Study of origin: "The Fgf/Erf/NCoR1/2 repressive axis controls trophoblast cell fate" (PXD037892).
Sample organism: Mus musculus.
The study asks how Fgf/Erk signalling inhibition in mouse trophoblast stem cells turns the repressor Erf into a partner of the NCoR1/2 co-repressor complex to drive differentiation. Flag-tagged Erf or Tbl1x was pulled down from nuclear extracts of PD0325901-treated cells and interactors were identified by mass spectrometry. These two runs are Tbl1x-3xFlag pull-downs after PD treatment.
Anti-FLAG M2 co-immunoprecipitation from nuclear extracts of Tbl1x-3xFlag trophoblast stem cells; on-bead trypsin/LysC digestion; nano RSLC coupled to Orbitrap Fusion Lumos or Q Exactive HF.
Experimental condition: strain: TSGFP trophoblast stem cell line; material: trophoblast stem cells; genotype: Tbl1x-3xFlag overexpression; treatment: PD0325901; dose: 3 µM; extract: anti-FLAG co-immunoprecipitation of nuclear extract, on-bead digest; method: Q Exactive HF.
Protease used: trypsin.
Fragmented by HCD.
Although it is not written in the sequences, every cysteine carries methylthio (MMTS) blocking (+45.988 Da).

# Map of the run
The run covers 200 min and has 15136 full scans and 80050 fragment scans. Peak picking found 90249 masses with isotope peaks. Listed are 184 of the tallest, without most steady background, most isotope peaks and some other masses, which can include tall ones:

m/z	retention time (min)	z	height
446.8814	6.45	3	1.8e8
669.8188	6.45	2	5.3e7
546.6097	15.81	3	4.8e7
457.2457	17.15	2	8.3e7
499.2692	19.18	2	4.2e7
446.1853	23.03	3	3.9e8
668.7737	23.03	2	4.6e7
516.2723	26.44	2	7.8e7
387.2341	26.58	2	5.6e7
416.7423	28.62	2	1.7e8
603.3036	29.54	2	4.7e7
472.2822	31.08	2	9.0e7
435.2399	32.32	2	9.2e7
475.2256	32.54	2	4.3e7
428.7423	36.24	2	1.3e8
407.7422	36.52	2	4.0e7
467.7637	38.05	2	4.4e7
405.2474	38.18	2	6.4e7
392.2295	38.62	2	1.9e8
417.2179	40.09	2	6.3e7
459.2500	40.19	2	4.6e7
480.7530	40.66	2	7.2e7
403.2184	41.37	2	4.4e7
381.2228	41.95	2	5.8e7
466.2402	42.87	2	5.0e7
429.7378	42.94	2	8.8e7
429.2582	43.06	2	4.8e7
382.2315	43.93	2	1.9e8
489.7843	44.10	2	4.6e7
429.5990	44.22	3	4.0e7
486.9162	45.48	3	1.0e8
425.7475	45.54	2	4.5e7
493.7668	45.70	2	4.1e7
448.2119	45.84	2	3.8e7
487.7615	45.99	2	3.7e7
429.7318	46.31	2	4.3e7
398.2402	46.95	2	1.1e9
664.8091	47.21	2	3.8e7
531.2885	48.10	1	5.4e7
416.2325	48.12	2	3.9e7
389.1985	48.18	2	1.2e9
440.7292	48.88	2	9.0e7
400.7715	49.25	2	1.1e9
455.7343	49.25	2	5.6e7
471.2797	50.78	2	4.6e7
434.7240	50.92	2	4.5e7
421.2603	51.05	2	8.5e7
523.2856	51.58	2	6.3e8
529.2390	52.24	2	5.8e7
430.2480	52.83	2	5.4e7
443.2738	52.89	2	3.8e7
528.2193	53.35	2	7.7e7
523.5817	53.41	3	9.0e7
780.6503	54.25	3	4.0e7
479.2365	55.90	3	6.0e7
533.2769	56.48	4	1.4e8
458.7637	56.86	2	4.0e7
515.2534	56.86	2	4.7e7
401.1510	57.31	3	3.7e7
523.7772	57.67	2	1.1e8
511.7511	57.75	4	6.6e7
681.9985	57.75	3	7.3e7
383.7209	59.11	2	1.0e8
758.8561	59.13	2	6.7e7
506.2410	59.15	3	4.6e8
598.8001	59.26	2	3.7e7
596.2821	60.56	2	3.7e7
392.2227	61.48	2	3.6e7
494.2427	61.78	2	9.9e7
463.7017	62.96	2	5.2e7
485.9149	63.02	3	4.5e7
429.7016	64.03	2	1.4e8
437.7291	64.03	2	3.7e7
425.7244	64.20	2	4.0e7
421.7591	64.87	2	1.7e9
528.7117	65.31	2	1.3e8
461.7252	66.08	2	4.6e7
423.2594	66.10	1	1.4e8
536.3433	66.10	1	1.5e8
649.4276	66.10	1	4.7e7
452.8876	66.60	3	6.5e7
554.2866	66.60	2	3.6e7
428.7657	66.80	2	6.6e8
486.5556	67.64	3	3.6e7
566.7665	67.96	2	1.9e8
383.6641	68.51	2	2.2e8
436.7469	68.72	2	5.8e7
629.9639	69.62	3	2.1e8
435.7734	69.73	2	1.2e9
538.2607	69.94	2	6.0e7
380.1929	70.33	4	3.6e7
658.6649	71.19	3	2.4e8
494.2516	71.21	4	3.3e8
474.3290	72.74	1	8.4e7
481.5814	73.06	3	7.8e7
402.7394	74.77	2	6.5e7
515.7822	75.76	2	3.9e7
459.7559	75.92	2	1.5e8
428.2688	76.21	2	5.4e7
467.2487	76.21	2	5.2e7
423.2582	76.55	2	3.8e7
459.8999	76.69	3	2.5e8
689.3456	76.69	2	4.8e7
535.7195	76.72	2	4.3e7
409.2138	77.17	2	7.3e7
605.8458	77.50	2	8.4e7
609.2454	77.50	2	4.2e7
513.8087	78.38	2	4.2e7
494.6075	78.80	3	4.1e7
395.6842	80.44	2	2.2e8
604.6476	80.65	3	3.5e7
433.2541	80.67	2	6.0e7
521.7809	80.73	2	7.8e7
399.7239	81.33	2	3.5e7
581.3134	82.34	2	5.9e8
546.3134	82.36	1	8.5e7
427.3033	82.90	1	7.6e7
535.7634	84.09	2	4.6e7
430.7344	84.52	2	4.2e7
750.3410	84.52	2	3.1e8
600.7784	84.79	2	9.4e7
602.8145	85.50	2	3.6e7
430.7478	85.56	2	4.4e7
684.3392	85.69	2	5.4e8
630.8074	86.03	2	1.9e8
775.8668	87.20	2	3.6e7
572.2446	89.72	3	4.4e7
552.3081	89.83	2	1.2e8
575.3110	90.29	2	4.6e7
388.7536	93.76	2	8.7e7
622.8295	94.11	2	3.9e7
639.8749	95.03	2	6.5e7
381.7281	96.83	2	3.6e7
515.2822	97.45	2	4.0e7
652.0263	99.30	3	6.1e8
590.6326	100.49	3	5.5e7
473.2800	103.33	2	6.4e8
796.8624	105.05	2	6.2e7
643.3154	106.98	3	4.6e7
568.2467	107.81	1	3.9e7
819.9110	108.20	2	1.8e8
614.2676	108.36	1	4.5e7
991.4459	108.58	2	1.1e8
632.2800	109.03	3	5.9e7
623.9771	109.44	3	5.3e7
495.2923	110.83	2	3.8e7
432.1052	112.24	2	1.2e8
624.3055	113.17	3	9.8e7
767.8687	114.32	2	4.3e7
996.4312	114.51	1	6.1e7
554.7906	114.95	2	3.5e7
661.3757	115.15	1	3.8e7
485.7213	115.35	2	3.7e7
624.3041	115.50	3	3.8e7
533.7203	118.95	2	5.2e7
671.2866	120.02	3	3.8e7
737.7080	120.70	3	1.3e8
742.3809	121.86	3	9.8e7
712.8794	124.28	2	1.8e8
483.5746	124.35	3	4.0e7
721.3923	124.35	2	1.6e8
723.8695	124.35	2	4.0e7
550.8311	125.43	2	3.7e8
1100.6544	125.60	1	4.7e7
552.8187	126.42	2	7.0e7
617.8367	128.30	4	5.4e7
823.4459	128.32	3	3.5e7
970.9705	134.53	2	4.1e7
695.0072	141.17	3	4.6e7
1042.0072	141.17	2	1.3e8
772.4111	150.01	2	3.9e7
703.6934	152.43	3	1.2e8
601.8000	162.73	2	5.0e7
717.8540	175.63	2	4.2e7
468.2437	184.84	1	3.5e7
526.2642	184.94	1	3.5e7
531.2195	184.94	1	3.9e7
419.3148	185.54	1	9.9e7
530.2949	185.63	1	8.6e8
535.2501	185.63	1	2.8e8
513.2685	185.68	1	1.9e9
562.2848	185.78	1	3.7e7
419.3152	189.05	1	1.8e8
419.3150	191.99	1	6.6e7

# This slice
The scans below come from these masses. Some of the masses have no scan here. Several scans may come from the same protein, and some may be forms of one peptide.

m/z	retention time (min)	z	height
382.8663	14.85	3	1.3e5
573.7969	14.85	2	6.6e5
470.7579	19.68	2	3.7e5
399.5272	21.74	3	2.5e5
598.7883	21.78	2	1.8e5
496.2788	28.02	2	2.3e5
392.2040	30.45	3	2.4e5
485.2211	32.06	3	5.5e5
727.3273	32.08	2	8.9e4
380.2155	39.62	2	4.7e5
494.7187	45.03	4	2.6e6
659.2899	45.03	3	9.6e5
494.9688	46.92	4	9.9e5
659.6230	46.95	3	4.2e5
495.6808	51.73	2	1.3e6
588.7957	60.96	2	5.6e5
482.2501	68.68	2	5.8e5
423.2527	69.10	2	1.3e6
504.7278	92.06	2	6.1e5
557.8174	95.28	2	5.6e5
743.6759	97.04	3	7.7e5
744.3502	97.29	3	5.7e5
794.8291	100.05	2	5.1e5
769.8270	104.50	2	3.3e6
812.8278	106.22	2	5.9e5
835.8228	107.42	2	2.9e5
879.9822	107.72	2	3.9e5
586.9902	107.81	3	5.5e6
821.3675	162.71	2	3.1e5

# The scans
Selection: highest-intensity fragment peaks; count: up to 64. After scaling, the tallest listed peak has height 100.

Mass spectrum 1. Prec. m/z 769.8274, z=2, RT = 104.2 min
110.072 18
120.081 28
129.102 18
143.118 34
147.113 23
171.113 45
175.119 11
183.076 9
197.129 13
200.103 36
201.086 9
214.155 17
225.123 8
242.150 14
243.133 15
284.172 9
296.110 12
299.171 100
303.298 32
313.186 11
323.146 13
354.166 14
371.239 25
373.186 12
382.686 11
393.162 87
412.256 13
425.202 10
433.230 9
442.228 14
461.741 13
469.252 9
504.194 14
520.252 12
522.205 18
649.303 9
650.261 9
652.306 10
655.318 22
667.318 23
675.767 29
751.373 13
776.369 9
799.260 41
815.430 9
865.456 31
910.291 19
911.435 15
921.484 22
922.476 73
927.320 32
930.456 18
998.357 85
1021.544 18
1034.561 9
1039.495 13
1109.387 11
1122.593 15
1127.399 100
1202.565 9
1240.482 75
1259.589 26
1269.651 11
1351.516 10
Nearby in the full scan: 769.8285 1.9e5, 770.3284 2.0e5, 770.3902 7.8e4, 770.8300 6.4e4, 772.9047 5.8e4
Annotation: y(1) at 147.113, y(2) at 296.110, y(3) at 393.162, y(4) at 522.205, y(5) at 650.261, y(6) at 799.260, y(7) at 927.320, y(8) at 998.357, y(9) at 1127.399, y(10) at 1240.482, b(2) at 171.113, b(3) at 299.171, b(4) at 412.256, y(1)-18 at 129.102, y(4)-18 at 504.194, y(7)-17 at 910.291, y(9)-18 at 1109.387, y(11)-17 at 1351.516, y(11)-18^2 at 675.767, a(2) at 143.118, int. EA-18 at 183.076, int. AQ at 200.103, int. EA at 201.086, int. QL-28 at 214.155, int. LE-18 at 225.123, int. QL at 242.150, int. LE at 243.133, int. AQL at 313.186, int. AQLE at 442.228
Putative IDs:
1) VAQLEAQCQEPCK - near certain

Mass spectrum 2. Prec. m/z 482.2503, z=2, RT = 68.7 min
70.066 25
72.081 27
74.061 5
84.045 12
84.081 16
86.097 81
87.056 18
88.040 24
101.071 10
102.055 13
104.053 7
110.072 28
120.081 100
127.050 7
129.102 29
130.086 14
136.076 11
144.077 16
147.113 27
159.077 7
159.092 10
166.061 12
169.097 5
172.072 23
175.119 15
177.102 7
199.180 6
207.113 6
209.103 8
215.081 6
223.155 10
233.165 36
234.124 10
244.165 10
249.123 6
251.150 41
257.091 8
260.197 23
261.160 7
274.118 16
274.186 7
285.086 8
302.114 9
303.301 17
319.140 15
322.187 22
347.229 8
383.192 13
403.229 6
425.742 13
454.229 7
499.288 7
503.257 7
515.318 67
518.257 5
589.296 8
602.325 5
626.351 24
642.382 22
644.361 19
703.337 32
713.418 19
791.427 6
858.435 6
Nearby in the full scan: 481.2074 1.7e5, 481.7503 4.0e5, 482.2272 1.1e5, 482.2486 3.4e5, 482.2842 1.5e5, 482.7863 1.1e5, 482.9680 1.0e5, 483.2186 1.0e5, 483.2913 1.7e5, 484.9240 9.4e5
Annotation: y(1) at 175.119, y(2) at 274.186, y(3) at 403.229, y(4) at 518.257, y(5) at 589.296, y(6) at 703.337, b(2) at 261.160, a(2) at 233.165, imm. V at 72.081, imm. E-18 at 84.045, imm. L/I at 86.097, imm. N at 87.056, imm. D at 88.040, imm. E at 102.055, imm. F at 120.081
Putative IDs:
1) FLNADEVR - very likely
Likely co-fragmented peptide: NGFEPASLK (2+, m/z 481.75): y(1) at 147.113, b(2) at 172.072, y(2) at 260.197, b(3) at 319.140, y(3) at 347.229, y(5) at 515.318, y(6) at 644.361, y(7) at 791.427

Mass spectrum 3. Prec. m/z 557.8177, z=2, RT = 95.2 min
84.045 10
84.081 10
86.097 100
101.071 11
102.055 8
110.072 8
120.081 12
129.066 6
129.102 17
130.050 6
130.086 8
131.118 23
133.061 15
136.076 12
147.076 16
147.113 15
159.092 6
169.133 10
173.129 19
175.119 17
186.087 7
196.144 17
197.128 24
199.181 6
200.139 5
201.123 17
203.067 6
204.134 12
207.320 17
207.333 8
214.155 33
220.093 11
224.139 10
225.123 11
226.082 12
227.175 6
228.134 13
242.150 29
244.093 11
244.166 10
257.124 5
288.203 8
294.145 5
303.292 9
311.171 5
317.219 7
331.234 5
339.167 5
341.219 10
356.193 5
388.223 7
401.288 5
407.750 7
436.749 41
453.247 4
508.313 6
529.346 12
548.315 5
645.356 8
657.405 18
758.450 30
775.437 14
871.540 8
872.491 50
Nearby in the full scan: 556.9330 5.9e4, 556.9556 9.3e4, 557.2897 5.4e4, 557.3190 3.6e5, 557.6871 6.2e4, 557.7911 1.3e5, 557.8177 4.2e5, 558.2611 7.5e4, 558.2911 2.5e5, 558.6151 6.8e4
Annotation: y(1) at 175.119, y(2) at 288.203, y(3) at 401.288, y(4) at 529.346, y(5) at 657.405, y(6) at 758.450, y(7) at 871.540, b(2) at 244.093, b(2)-18 at 226.082, b(3)-18 at 339.167, a(1) at 102.055, imm. E-18 at 84.045, imm. L/I at 86.097, imm. Q at 101.071
Putative IDs:
1) ENLTQQLLR - very likely
2) LQNLNDVLGK with an M+1 precursor - long shot

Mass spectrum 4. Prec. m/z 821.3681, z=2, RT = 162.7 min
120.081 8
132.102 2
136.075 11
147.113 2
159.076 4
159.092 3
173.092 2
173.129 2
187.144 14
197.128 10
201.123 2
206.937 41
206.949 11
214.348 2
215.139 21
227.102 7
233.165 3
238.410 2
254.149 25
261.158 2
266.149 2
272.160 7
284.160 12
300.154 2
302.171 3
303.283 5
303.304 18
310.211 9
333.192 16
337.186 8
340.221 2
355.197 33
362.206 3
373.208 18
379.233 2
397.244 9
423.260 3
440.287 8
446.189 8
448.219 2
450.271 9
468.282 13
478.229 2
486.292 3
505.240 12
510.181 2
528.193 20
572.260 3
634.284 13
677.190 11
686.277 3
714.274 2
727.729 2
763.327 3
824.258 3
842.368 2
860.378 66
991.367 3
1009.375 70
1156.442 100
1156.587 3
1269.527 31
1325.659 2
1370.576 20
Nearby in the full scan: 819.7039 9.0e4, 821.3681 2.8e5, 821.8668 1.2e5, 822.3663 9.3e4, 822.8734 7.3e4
Annotation: y(1) at 147.113, y(2) at 333.192, y(3) at 448.219, y(4) at 505.240, y(5) at 634.284, y(6) at 763.327, y(7) at 860.378, y(8) at 1009.375, y(9) at 1156.442, y(10) at 1269.527, y(11) at 1370.576, b(2) at 159.076, b(3) at 272.160, b(4) at 373.208, b(5) at 486.292, y(7)-18 at 842.368, y(8)-18 at 991.367, b(3)-18 at 254.149, b(4)-18 at 355.197, b(5)-18 at 468.282, int. SL-28 at 173.129, int. LT-28 at 187.144, int. LT-18 at 197.128, int. SL at 201.123, int. LT at 215.139, int. PE at 227.102, int. LF-28 at 233.165, int. LF at 261.158, int. SLT-18 at 284.160, int. SLT at 302.171, int. TLF at 362.206, int. PEEGD at 528.193, int. PEEGDW at 714.274, imm. F at 120.081, imm. W at 159.092
Putative IDs:
1) ASLTLFCPEEGDWK - near certain

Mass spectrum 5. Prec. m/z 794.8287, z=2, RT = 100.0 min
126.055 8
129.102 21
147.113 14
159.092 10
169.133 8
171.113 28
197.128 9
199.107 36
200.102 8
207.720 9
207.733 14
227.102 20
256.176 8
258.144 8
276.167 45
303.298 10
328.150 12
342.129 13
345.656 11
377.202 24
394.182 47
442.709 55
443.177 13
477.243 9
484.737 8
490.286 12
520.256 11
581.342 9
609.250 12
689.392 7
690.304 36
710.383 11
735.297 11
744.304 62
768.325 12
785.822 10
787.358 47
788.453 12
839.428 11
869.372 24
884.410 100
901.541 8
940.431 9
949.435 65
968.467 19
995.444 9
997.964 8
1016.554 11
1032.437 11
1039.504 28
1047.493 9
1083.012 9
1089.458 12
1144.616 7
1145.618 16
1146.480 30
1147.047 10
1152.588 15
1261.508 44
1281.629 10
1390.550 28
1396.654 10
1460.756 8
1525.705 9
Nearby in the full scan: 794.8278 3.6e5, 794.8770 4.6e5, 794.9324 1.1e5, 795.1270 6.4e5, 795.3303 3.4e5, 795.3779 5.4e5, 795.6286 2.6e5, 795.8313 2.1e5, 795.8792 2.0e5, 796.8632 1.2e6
Annotation: y(1) at 147.113, y(3) at 377.202, y(4) at 490.286, y(6) at 768.325, y(7) at 869.372, y(8) at 1032.437, y(9) at 1089.458, y(10) at 1146.480, y(11) at 1261.508, y(12) at 1390.550, y(13)^2 at 744.304, b(2) at 199.107, b(3) at 328.150, b(4) at 443.177, y(1)-18 at 129.102, y(2)-18 at 258.144, y(13)-18^2 at 735.297, a(2) at 171.113, precursor-18^2 at 785.822, int. PED at 342.129
Putative IDs:
1) TPEDGGYTCEITEK - near certain

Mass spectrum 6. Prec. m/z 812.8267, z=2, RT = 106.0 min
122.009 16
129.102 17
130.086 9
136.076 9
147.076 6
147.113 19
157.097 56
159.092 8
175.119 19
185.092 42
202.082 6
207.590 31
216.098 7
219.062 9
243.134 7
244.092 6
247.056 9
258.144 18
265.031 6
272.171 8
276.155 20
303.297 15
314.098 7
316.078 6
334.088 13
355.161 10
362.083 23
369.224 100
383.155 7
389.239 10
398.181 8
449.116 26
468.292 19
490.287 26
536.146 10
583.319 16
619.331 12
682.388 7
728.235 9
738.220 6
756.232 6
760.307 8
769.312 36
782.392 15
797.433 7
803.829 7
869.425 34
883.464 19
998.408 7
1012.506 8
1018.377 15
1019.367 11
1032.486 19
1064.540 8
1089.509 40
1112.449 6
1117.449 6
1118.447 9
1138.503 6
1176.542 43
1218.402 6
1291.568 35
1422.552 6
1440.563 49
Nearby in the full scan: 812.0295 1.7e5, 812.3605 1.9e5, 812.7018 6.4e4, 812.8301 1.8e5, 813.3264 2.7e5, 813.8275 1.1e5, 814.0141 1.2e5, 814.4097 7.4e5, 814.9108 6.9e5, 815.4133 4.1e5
Annotation: y(1) at 147.113, y(2) at 276.155, y(3) at 389.239, y(4) at 490.287, y(5) at 619.331, y(6) at 782.392, y(7) at 869.425, y(8) at 1032.486, y(9) at 1089.509, y(10) at 1176.542, y(11) at 1291.568, y(12) at 1440.563, y(13)^2 at 769.312, b(2) at 185.092, b(3) at 334.088, b(4) at 449.116, b(5) at 536.146, b(7) at 756.232, y(1)-18 at 129.102, y(1)-17 at 130.086, y(2)-18 at 258.144, y(12)-18 at 1422.552, y(13)-18^2 at 760.307, b(3)-18 at 316.078, b(7)-18 at 738.220, b(11)-18 at 1218.402, a(2) at 157.097, a(7) at 728.235, precursor-18^2 at 803.829, int. PC-28 at 219.062, int. IE at 243.134, int. PC at 247.056, int. CD at 265.031, int. PCD at 362.083, imm. Y at 136.076
Putative IDs:
1) SPCDSGYSYETIEK - near certain

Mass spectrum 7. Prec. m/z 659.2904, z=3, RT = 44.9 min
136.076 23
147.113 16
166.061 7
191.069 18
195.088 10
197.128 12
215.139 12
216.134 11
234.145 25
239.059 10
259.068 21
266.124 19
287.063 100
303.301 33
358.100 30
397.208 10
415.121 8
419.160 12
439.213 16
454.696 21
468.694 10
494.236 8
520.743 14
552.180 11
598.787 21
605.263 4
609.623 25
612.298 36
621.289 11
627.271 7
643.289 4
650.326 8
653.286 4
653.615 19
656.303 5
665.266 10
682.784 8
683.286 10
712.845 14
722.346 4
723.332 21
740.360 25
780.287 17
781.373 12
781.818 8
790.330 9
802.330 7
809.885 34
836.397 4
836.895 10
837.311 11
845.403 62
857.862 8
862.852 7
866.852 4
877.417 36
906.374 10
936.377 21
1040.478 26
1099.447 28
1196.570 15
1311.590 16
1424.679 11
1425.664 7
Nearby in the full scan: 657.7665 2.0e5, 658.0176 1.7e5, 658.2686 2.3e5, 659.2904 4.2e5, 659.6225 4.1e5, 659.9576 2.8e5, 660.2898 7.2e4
Annotation: y(1) at 147.113, y(2) at 234.145, y(3) at 397.208, y(6) at 612.298, y(7) at 740.360, y(8) at 877.417, y(8)^2 at 439.213, y(9) at 1040.478, y(9)^2 at 520.743, y(11) at 1196.570, y(11)^2 at 598.787, y(12) at 1311.590, y(12)^2 at 656.303, y(13) at 1424.679, y(13)^2 at 712.845, y(14)^2 at 781.373, y(15)^2 at 809.885, y(16)^2 at 845.403, y(17)^3 at 609.623, b(2) at 287.063, b(3) at 358.100, b(4) at 415.121, b(5) at 552.180, b(6) at 665.266, b(7) at 780.287, b(8) at 837.311, b(8)^2 at 419.160, b(9) at 936.377, b(9)^2 at 468.694, b(10) at 1099.447, b(12)^2 at 682.784, b(15)^2 at 790.330, y(2)-18 at 216.134, y(7)-18 at 722.346, y(7)-17 at 723.332, y(16)-18^2 at 836.397, y(16)-17^2 at 836.895, b(15)-17^2 at 781.818, b(16)-18^2 at 862.852, b(17)-18^2 at 906.374, a(2) at 259.068, precursor-18^3 at 653.286, precursor-17^3 at 653.615, int. GH at 195.088, int. HQ at 266.124, imm. Y at 136.076, b(12)^2 13C at 683.286
Putative IDs:
1) CHAGHLN(+0.98)GVYHQGGTYSK - near certain

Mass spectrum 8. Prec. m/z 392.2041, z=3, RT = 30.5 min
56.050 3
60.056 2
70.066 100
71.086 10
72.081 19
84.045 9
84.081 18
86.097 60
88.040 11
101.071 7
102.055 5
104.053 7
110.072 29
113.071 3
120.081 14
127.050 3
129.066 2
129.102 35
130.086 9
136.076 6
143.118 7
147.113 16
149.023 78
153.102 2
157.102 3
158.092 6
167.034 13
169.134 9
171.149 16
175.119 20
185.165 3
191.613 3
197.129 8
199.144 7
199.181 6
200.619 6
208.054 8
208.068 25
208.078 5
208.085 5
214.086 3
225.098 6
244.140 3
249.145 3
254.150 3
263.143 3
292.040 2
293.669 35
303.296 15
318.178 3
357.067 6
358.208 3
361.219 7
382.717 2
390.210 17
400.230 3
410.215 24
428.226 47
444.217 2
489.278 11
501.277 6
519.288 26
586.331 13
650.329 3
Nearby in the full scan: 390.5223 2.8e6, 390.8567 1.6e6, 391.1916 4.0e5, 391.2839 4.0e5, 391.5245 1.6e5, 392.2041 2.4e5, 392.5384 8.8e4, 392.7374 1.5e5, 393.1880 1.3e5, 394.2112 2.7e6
Annotation: y(1) at 175.119, y(3) at 361.219, y(5) at 519.288, y(6) at 650.329, b(2) at 244.140, b(4) at 428.226, b(5)^2 at 263.143, y(1)-17 at 158.092, y(5)-18 at 501.277, b(4)-18 at 410.215, a(4) at 400.230, imm. P at 70.066, imm. V at 72.081, imm. M at 104.053
Putative IDs:
1) RSPSPMGTSVR - near certain

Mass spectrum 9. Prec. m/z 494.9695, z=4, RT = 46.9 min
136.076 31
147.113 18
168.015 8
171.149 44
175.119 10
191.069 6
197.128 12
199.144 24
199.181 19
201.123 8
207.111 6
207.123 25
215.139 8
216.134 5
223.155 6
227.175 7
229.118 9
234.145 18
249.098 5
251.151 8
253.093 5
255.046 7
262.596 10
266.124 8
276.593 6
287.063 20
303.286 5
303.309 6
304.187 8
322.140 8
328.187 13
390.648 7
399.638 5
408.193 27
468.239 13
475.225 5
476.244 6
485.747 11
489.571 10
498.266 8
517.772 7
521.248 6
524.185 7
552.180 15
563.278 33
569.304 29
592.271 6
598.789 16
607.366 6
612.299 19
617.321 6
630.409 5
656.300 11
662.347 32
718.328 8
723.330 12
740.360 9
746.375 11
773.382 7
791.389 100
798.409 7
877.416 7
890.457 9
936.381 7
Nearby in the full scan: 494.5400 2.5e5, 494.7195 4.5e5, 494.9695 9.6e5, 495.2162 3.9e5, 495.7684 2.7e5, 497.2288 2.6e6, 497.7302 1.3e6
Annotation: y(1) at 147.113, y(2) at 234.145, y(6) at 612.299, y(7) at 740.360, y(8) at 877.416, y(11)^2 at 598.789, y(12)^2 at 656.300, y(14)^3 at 521.248, b(2) at 287.063, b(5) at 552.180, b(5)^2 at 276.593, b(7)^2 at 390.648, b(9) at 936.381, y(2)-18 at 216.134, y(7)-17 at 723.330, a(5) at 524.185, int. HAG at 266.124, int. GTY at 322.140, imm. Y at 136.076
Putative IDs:
1) CHAGHLN(+0.98)GVYHQGGTYSK with an M+1 precursor - very likely

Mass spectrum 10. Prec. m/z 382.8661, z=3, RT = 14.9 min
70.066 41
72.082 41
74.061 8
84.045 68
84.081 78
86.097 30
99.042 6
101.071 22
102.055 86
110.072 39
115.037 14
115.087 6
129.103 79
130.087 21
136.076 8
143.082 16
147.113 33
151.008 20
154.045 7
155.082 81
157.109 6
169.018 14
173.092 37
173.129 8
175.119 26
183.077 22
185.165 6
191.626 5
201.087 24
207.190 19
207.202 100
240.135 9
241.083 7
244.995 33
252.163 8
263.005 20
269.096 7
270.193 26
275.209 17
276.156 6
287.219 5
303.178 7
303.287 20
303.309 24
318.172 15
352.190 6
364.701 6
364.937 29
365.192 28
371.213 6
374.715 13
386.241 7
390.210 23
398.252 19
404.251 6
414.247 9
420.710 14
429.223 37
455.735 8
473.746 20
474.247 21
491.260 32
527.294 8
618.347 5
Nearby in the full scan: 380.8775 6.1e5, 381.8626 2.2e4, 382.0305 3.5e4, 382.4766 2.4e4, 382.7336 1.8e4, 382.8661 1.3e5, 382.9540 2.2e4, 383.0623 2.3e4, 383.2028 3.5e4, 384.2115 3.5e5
Annotation: y(1) at 175.119, y(2) at 303.178, y(3) at 390.210, y(4) at 491.260, b(2) at 270.193, b(3) at 398.252, b(4) at 527.294, y(1)-18 at 157.109, imm. T at 74.061, imm. E-18 at 84.045, imm. L/I at 86.097, imm. Q at 101.071, imm. E at 102.055
Putative IDs:
1) RLQEETSQR - very likely

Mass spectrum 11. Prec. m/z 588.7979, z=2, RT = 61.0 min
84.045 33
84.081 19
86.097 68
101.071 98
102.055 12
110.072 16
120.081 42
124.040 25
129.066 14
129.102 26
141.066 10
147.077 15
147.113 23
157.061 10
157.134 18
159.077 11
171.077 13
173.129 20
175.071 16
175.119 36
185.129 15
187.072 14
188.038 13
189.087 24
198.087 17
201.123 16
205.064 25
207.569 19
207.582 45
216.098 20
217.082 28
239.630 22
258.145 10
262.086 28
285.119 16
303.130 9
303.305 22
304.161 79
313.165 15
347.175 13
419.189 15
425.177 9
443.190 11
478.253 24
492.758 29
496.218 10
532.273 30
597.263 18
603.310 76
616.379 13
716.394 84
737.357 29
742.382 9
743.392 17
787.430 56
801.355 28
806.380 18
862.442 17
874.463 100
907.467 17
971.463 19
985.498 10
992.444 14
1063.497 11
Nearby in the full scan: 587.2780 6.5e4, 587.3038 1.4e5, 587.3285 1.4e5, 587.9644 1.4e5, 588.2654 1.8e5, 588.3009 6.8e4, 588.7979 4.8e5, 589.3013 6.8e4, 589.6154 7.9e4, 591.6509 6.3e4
Annotation: y(1) at 175.119, y(2) at 304.161, y(3) at 419.189, y(4) at 532.273, y(5) at 603.310, y(6) at 716.394, y(7) at 787.430, y(8) at 874.463, b(2) at 175.071, b(3) at 303.130, y(9)-17 at 985.498, y(9)-18^2 at 492.758, b(2)-18 at 157.061, b(3)-18 at 285.119, b(5)-18 at 443.190, a(2) at 147.077, int. SA-18 at 141.066, int. AL-28 at 157.134, int. SA at 159.077, int. AL at 185.129, int. SQ-18 at 198.087, int. SQ at 216.098, imm. E-18 at 84.045, imm. L/I at 86.097, imm. Q at 101.071, imm. E at 102.055
Putative IDs:
1) SSQSALALDER - near certain

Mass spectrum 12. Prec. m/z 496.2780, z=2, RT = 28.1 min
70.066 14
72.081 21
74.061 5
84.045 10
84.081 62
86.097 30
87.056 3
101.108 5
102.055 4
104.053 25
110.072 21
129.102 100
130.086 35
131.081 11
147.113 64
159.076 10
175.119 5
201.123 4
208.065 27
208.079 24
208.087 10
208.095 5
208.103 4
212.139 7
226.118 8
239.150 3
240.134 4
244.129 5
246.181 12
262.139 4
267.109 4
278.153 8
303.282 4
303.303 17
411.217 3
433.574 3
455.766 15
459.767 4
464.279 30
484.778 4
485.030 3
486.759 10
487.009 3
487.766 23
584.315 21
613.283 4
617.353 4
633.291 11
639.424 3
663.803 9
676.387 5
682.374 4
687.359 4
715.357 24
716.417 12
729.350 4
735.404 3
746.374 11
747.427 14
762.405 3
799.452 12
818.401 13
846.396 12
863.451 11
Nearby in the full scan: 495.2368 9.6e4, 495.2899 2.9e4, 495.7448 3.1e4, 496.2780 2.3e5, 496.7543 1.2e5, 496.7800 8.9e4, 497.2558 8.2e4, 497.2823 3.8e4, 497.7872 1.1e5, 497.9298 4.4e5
Annotation: y(1) at 147.113, y(2) at 246.181, y(5) at 617.353, y(6) at 716.417, y(7) at 863.451, b(5) at 633.291, b(6) at 746.374, y(1)-18 at 129.102, y(1)-17 at 130.086, y(7)-64 at 799.452, b(2)-64 at 212.139, b(6)-64 at 682.374, b(6)-17 at 729.350, a(1) at 101.108, precursor-64^2 at 464.279, precursor-17^2 at 487.766, imm. V at 72.081, imm. E-18 at 84.045, imm. K-17 at 84.081, imm. L/I at 86.097, imm. E at 102.055, imm. M at 104.053
Putative IDs:
1) KM(+15.99)VEEIVK - near certain

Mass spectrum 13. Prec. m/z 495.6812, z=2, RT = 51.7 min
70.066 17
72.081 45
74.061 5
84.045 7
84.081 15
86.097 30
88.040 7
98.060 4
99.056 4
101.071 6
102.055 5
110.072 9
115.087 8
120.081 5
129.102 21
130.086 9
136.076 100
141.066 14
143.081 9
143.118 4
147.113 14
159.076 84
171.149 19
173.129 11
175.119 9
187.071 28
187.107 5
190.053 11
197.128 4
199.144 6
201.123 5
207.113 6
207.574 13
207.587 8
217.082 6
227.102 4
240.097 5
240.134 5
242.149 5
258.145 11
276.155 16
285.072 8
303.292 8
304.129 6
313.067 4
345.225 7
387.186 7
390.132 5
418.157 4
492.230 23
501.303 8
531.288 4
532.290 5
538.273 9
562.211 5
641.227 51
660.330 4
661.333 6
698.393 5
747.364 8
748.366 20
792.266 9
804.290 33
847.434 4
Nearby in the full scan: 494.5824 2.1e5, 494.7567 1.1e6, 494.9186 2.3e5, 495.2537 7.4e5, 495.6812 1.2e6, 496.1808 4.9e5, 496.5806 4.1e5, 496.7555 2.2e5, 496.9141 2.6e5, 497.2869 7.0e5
Annotation: y(1) at 147.113, y(2) at 276.155, y(4) at 492.230, y(5) at 641.227, y(6) at 804.290, b(2) at 187.071, y(1)-18 at 129.102, y(1)-17 at 130.086, y(2)-18 at 258.145, y(3)-18 at 387.186, a(1) at 88.040, a(2) at 159.076, int. SE at 217.082, int. YC-28 at 285.072, int. YC at 313.067, imm. E-18 at 84.045, imm. K-17 at 84.081, imm. E at 102.055, imm. Y at 136.076
Putative IDs:
1) DAYCSEEK - near certain

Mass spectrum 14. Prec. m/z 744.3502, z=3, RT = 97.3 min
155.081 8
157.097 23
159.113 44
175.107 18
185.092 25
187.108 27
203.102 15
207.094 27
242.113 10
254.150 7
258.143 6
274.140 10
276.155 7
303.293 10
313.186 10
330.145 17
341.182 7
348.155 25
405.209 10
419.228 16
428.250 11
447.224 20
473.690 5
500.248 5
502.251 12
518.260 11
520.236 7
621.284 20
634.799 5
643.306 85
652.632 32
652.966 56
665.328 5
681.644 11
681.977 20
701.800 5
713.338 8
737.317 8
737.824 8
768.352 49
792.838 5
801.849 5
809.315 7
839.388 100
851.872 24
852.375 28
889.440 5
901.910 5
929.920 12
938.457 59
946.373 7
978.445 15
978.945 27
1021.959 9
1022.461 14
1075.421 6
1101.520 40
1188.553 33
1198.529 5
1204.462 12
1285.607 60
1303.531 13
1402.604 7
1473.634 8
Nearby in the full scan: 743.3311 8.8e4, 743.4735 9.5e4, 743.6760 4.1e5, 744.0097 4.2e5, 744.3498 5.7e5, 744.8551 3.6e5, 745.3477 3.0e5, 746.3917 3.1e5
Annotation: y(2) at 276.155, y(3)^2 at 203.102, y(4) at 502.251, y(7) at 809.315, y(8) at 946.373, y(8)^2 at 473.690, y(9) at 1075.421, y(10) at 1204.462, y(11) at 1303.531, y(12) at 1402.604, y(12)^2 at 701.800, y(13) at 1473.634, y(13)^2 at 737.317, y(15)^2 at 851.872, y(17)^2 at 929.920, y(18)^2 at 978.445, y(18)^3 at 652.632, y(19)^2 at 1021.959, y(19)^3 at 681.644, b(2) at 187.108, b(3) at 274.140, y(2)-18 at 258.143, y(14)-17^2 at 792.838, a(2) at 159.113, int. SPG at 242.113, int. PGV at 254.150, int. VSPG at 341.182, y(18)^3 13C at 652.966, y(19)^3 13C at 681.977, y(13)^2 13C at 737.824, y(15)^2 13C at 852.375, y(18)^2 13C at 978.945, y(19)^2 13C at 1022.461
Putative IDs:
1) SVSPGVTQAVVEEHCASPEEK with an M+2 precursor - very likely

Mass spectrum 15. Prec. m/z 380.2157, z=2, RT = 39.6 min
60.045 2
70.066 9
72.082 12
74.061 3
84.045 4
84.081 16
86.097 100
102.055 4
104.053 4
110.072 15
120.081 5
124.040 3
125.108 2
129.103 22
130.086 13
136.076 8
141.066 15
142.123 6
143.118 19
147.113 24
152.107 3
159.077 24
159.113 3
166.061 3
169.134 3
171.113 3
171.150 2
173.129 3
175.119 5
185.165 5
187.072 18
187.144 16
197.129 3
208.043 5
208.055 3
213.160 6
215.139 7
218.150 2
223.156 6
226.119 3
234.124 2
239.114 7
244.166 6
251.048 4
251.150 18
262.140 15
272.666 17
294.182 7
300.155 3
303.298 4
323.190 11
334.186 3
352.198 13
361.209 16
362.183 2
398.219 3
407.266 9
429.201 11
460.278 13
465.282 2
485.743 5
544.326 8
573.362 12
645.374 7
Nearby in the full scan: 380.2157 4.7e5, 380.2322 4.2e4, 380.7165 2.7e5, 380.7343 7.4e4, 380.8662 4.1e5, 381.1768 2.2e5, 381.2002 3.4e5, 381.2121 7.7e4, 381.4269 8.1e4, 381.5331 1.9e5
Annotation: y(1) at 147.113, y(2) at 262.140, y(3) at 361.209, y(4) at 460.278, y(5) at 573.362, b(2) at 187.072, b(3) at 300.155, y(1)-18 at 129.103, y(1)-17 at 130.086, a(2) at 159.077, int. LV-28 at 185.165, int. LV at 213.160, imm. V at 72.082, imm. E-18 at 84.045, imm. K-17 at 84.081, imm. L/I at 86.097, imm. E at 102.055
Putative IDs:
1) GELVVDK - very likely

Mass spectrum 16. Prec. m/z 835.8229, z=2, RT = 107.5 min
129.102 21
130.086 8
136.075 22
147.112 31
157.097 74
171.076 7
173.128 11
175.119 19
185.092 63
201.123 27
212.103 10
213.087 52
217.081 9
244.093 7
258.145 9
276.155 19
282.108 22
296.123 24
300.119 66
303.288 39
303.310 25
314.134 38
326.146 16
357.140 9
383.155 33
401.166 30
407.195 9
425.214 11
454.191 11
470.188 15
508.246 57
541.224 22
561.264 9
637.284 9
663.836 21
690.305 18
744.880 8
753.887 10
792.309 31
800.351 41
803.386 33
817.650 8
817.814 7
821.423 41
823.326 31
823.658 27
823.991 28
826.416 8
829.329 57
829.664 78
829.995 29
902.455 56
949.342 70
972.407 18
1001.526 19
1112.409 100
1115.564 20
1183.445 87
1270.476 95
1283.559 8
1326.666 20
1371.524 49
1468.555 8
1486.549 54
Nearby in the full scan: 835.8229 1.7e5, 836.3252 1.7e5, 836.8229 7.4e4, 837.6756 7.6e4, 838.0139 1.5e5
Annotation: y(1) at 147.112, y(2) at 276.155, y(3) at 407.195, y(4) at 508.246, y(5) at 637.284, y(6) at 800.351, y(7) at 949.342, y(8) at 1112.409, y(9) at 1183.445, y(10) at 1270.476, y(11) at 1371.524, y(12) at 1486.549, y(13)^2 at 792.309, b(2) at 185.092, b(3) at 300.119, b(4) at 401.166, y(1)-18 at 129.102, y(1)-17 at 130.086, y(2)-18 at 258.145, b(3)-18 at 282.108, b(4)-18 at 383.155, b(5)-18 at 470.188, b(6)-18 at 541.224, a(2) at 157.097, int. PD at 213.087, int. DT at 217.081, int. PDT-18 at 296.123, int. PDT at 314.134, imm. Y at 136.075
Putative IDs:
1) SPDTSAYCYETMEK - near certain

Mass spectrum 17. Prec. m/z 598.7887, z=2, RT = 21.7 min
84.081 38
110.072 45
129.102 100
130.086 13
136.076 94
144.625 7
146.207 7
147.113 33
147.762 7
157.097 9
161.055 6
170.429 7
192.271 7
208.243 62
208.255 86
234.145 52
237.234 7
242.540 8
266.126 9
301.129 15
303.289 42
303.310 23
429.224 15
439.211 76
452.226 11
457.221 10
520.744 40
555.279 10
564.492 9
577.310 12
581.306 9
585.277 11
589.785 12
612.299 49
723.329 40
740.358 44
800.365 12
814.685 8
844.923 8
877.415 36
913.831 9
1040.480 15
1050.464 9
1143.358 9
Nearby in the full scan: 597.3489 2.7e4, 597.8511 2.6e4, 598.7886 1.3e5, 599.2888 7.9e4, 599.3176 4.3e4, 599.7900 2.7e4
Relative to scan 7, the neutral mass is about 779.29 Da lighter. Shared peaks include scan 7's y(1), y(2), y(6), y(7), y(8), y(8)^2, y(9) and y(9)^2.
Annotation: y(1) at 147.113, y(2) at 234.145, y(5) at 555.279, y(6) at 612.299, y(7) at 740.358, y(8) at 877.415, y(8)^2 at 439.211, y(9) at 1040.480, y(9)^2 at 520.744, b(2) at 157.097, b(4) at 457.221, b(5) at 585.277, b(8) at 800.365, b(10) at 1050.464, y(1)-17 at 130.086, y(7)-17 at 723.329, a(2) at 129.102, a(4) at 429.224, precursor-18^2 at 589.785, int. HQ at 266.126, int. YH at 301.129, imm. K-17 at 84.081, imm. H at 110.072, imm. Y at 136.076
Putative IDs:
1) GVYHQGGTYSK - near certain

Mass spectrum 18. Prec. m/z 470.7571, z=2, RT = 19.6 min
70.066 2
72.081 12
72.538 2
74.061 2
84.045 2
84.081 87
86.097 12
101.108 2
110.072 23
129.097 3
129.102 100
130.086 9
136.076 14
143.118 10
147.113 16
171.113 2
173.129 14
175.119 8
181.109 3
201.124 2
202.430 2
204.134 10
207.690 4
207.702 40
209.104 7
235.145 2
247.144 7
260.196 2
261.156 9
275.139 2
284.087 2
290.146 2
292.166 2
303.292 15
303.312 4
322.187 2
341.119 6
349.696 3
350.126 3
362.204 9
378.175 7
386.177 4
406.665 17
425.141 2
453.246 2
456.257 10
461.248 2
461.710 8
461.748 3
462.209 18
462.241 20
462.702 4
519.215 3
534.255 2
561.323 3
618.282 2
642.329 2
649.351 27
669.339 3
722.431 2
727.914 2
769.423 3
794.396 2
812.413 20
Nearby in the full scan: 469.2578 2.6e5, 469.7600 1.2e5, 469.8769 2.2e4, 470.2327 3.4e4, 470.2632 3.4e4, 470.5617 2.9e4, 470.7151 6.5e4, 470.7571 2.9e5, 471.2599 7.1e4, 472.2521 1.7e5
Annotation: y(1) at 147.113, y(2) at 204.134, y(3) at 261.156, y(4) at 362.204, y(7) at 649.351, y(8) at 812.413, b(2) at 292.166, y(1)-18 at 129.102, y(1)-17 at 130.086, b(2)-17 at 275.139, a(1) at 101.108, precursor-18^2 at 461.748, precursor-17^2 at 462.241, imm. T at 74.061, imm. K-17 at 84.081, imm. L/I at 86.097, imm. Y at 136.076
Putative IDs:
1) KYSSLTGGK - near certain

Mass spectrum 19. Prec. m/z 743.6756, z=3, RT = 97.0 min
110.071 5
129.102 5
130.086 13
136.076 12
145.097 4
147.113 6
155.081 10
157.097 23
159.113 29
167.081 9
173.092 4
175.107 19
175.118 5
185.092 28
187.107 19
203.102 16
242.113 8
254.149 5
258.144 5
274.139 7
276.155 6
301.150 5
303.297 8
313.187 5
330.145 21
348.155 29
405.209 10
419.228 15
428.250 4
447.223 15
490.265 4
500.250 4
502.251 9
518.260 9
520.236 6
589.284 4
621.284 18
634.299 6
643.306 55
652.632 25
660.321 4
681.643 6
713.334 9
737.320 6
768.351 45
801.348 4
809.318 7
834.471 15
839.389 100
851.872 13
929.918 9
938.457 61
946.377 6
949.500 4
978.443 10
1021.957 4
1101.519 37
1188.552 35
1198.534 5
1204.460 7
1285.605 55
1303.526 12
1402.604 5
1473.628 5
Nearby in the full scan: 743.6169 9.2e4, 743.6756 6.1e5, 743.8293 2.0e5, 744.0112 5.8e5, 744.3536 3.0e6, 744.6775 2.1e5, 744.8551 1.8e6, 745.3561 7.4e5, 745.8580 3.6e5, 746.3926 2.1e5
Annotation: y(1) at 147.113, y(2) at 276.155, y(3)^2 at 203.102, y(4) at 502.251, y(5) at 589.284, y(6) at 660.321, y(7) at 809.318, y(8) at 946.377, y(10) at 1204.460, y(11) at 1303.526, y(12) at 1402.604, y(13) at 1473.628, y(13)^2 at 737.320, y(14)^2 at 801.348, y(15)^2 at 851.872, y(17)^2 at 929.918, y(18)^2 at 978.443, y(18)^3 at 652.632, y(19)^2 at 1021.957, y(19)^3 at 681.643, b(2) at 187.107, b(3) at 274.139, y(1)-18 at 129.102, y(1)-17 at 130.086, y(2)-18 at 258.144, a(2) at 159.113, int. SPG at 242.113, int. PGV at 254.149, int. TQA at 301.150, imm. H at 110.071
Putative IDs:
1) SVSPGVTQAVVEEHCASPEEK - near certain

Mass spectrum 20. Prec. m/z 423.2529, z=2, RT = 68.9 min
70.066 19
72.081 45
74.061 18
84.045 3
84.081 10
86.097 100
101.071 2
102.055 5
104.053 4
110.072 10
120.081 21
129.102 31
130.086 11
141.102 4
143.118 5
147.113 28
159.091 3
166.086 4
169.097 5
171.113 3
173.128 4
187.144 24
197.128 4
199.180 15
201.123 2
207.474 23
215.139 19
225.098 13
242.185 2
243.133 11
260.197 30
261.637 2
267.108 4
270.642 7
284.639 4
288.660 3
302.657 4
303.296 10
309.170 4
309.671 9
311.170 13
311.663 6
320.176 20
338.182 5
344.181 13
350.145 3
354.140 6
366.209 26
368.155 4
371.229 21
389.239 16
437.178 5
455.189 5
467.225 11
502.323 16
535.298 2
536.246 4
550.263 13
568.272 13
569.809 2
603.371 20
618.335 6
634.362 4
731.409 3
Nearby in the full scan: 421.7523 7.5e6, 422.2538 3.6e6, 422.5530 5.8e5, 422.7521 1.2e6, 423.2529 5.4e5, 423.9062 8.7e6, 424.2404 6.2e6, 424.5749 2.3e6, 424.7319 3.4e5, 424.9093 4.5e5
Annotation: y(1) at 147.113, y(2) at 260.197, y(3) at 389.239, y(4) at 502.323, b(2) at 215.139, b(3) at 344.181, y(1)-18 at 129.102, y(1)-17 at 130.086, y(2)-18 at 242.185, y(3)-18 at 371.229, b(2)-18 at 197.128, a(1) at 74.061, a(2) at 187.144, imm. E-18 at 84.045, imm. K-17 at 84.081, imm. L/I at 86.097, imm. E at 102.055
Putative IDs:
1) TLELELK - very likely
2) TLEELLK - long shot

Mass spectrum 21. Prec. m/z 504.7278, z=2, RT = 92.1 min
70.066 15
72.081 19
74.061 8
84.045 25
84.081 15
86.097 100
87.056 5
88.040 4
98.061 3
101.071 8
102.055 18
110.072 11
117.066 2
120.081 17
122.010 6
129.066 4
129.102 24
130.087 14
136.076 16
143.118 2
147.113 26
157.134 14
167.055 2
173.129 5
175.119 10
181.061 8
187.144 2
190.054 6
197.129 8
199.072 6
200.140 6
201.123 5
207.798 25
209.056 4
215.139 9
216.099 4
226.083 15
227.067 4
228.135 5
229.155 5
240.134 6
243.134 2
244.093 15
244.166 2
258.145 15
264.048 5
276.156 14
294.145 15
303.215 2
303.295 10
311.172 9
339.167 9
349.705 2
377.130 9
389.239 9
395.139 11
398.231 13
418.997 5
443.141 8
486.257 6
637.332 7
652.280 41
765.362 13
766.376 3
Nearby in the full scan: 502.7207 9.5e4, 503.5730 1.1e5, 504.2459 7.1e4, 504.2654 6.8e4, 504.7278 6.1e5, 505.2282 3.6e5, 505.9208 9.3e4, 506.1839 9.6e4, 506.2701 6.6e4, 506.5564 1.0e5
Annotation: y(1) at 147.113, y(2) at 276.156, y(3) at 389.239, y(5) at 652.280, y(6) at 765.362, b(2) at 244.093, y(1)-18 at 129.102, y(1)-17 at 130.087, y(2)-18 at 258.145, y(4)-17 at 486.257, b(2)-18 at 226.083, b(2)-17 at 227.067, b(3)-18 at 339.167, a(1) at 102.055, a(2) at 216.099, int. NL-28 at 200.140, int. LE-28 at 215.139, int. NL at 228.135, int. LE at 243.134, int. CN at 264.048, int. NLC at 377.130, imm. E-18 at 84.045, imm. K-17 at 84.081, imm. L/I at 86.097, imm. N at 87.056
Putative IDs:
1) ENLCNLEK - near certain

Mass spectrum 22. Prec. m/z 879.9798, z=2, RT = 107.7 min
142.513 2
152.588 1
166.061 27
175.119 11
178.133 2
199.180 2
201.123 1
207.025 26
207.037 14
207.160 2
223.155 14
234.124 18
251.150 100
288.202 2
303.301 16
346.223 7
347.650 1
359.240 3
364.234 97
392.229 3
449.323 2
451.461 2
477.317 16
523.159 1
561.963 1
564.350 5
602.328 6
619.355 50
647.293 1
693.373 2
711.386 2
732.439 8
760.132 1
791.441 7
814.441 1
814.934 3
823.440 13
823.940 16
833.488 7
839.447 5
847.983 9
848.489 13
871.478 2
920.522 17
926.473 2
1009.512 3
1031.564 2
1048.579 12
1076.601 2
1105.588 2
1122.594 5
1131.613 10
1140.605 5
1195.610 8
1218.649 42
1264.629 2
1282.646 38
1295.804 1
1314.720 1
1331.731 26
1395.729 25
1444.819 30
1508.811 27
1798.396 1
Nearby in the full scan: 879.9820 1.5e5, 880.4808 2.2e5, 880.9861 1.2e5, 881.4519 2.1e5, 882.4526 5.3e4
Annotation: y(1) at 175.119, y(2) at 288.202, y(3) at 359.240, y(5) at 619.355, y(6) at 732.439, y(7) at 833.488, y(8) at 920.522, y(9) at 1048.579, y(10) at 1195.610, y(11) at 1282.646, y(12) at 1395.729, y(13) at 1508.811, y(14)^2 at 823.440, b(2) at 251.150, b(3) at 364.234, b(4) at 477.317, b(5) at 564.350, b(6) at 711.386, b(7) at 839.447, b(8) at 926.473, b(10) at 1140.605, y(5)-17 at 602.328, y(10)-64 at 1131.613, y(11)-64 at 1218.649, y(11)-18 at 1264.629, y(12)-64 at 1331.731, y(13)-64 at 1444.819, y(14)-64^2 at 791.441, y(14)-18^2 at 814.441, b(3)-18 at 346.223, b(6)-18 at 693.373, b(9)-18 at 1009.512, b(10)-18 at 1122.594, a(2) at 223.155, a(4) at 449.323, precursor-64^2 at 847.983, int. IS at 201.123, y(14)^2 13C at 823.940, precursor-64^2 13C at 848.489
Putative IDs:
1) IHLISM(+15.99)QSTIPYALR - near certain

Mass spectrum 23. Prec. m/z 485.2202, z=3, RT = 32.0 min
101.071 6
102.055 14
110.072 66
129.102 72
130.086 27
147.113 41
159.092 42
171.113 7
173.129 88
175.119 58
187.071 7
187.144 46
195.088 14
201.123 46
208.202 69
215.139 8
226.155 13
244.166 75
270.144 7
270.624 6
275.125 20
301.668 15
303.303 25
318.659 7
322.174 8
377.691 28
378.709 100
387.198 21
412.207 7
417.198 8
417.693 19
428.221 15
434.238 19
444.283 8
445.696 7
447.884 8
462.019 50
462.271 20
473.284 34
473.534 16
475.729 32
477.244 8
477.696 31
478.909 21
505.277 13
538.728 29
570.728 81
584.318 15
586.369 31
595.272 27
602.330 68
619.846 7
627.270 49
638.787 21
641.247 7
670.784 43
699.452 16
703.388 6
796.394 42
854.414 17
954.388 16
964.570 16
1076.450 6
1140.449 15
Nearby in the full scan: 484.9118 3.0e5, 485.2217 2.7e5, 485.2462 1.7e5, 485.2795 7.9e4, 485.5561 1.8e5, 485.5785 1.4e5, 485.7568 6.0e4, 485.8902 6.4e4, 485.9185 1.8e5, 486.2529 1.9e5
Annotation: y(6) at 641.247, y(9) at 954.388, y(9)^2 at 477.696, y(11) at 1140.449, y(11)^2 at 570.728, y(12)^2 at 627.270, y(13)^2 at 670.784, b(2) at 201.123, y(9)-64^2 at 445.696, y(11)-64 at 1076.450, y(11)-64^2 at 538.728, y(12)-64^2 at 595.272, y(13)-64^2 at 638.787, a(2) at 173.129, imm. Q at 101.071, imm. E at 102.055, imm. H at 110.072
Putative IDs:
1) LSIGEGQQHHM(+15.99)GGS - very likely

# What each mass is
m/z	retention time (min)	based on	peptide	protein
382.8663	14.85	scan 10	RLQEETSQR	Phldb2
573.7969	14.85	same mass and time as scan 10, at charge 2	RLQEETSQR	Phldb2
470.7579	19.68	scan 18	KYSSLTGGK	Phldb2
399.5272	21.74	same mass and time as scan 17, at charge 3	GVYHQGGTYSK	Fgg
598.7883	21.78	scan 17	GVYHQGGTYSK	Fgg
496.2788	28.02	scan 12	KM(+15.99)VEEIVK	Fgg
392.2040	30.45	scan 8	RSPSPMGTSVR	Phldb2
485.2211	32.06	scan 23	LSIGEGQQHHM(+15.99)GGS	Fgg
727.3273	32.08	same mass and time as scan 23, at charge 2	LSIGEGQQHHM(+15.99)GGS	Fgg
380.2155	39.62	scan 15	GELVVDK	Cetn3
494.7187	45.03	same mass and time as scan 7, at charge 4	CHAGHLN(+0.98)GVYHQGGTYSK	Fgg
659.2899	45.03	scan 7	CHAGHLN(+0.98)GVYHQGGTYSK	Fgg
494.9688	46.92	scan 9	CHAGHLN(+0.98)GVYHQGGTYSK with an M+1 precursor	Fgg
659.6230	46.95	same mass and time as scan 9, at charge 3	CHAGHLN(+0.98)GVYHQGGTYSK with an M+1 precursor	Fgg
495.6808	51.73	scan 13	DAYCSEEK	Map1b
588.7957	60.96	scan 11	SSQSALALDER	Map1b
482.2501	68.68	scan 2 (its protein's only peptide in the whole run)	FLNADEVR	Fam83d (rests on one peptide)
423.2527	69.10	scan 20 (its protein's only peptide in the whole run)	TLELELK	Cep290 (rests on one peptide)
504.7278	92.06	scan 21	ENLCNLEK	Phldb2
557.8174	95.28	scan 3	ENLTQQLLR	Phldb2
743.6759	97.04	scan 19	SVSPGVTQAVVEEHCASPEEK	Map1b
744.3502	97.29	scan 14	SVSPGVTQAVVEEHCASPEEK with an M+2 precursor	Map1b
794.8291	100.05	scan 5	TPEDGGYTCEITEK	Map1b
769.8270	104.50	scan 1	VAQLEAQCQEPCK	Fgg
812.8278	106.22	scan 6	SPCDSGYSYETIEK	Map1b
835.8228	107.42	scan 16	SPDTSAYCYETMEK	Map1b
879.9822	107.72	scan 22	IHLISM(+15.99)QSTIPYALR	Fgg
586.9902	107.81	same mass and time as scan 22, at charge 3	IHLISM(+15.99)QSTIPYALR	Fgg
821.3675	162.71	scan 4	ASLTLFCPEEGDWK	Map1b

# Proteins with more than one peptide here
- Scans 1, 7, 9, 12, 17, 22 and 23: 6 peptides of Fibrinogen gamma chain (Fgg, Q8VCM7). These scans cover residues 113-120, 153-165, 258-272, 364-381 and 417-430 of its 436 residues.
- Scans 3, 8, 10, 18 and 21: 5 peptides of Pleckstrin homology-like domain family B member 2 (Phldb2, Q8K1N2). These scans cover residues 70-80, 737-745, 798-814 and 1076-1084 of its 1249 residues.
- Scans 4, 5, 6, 11, 13, 14, 16 and 19: 7 peptides of Microtubule-associated protein 1B (Map1b, P14873). These scans cover residues 184-197, 1221-1228, 1291-1311, 1480-1490, 1911-1924, 1928-1941 and 2030-2043 of its 2464 residues.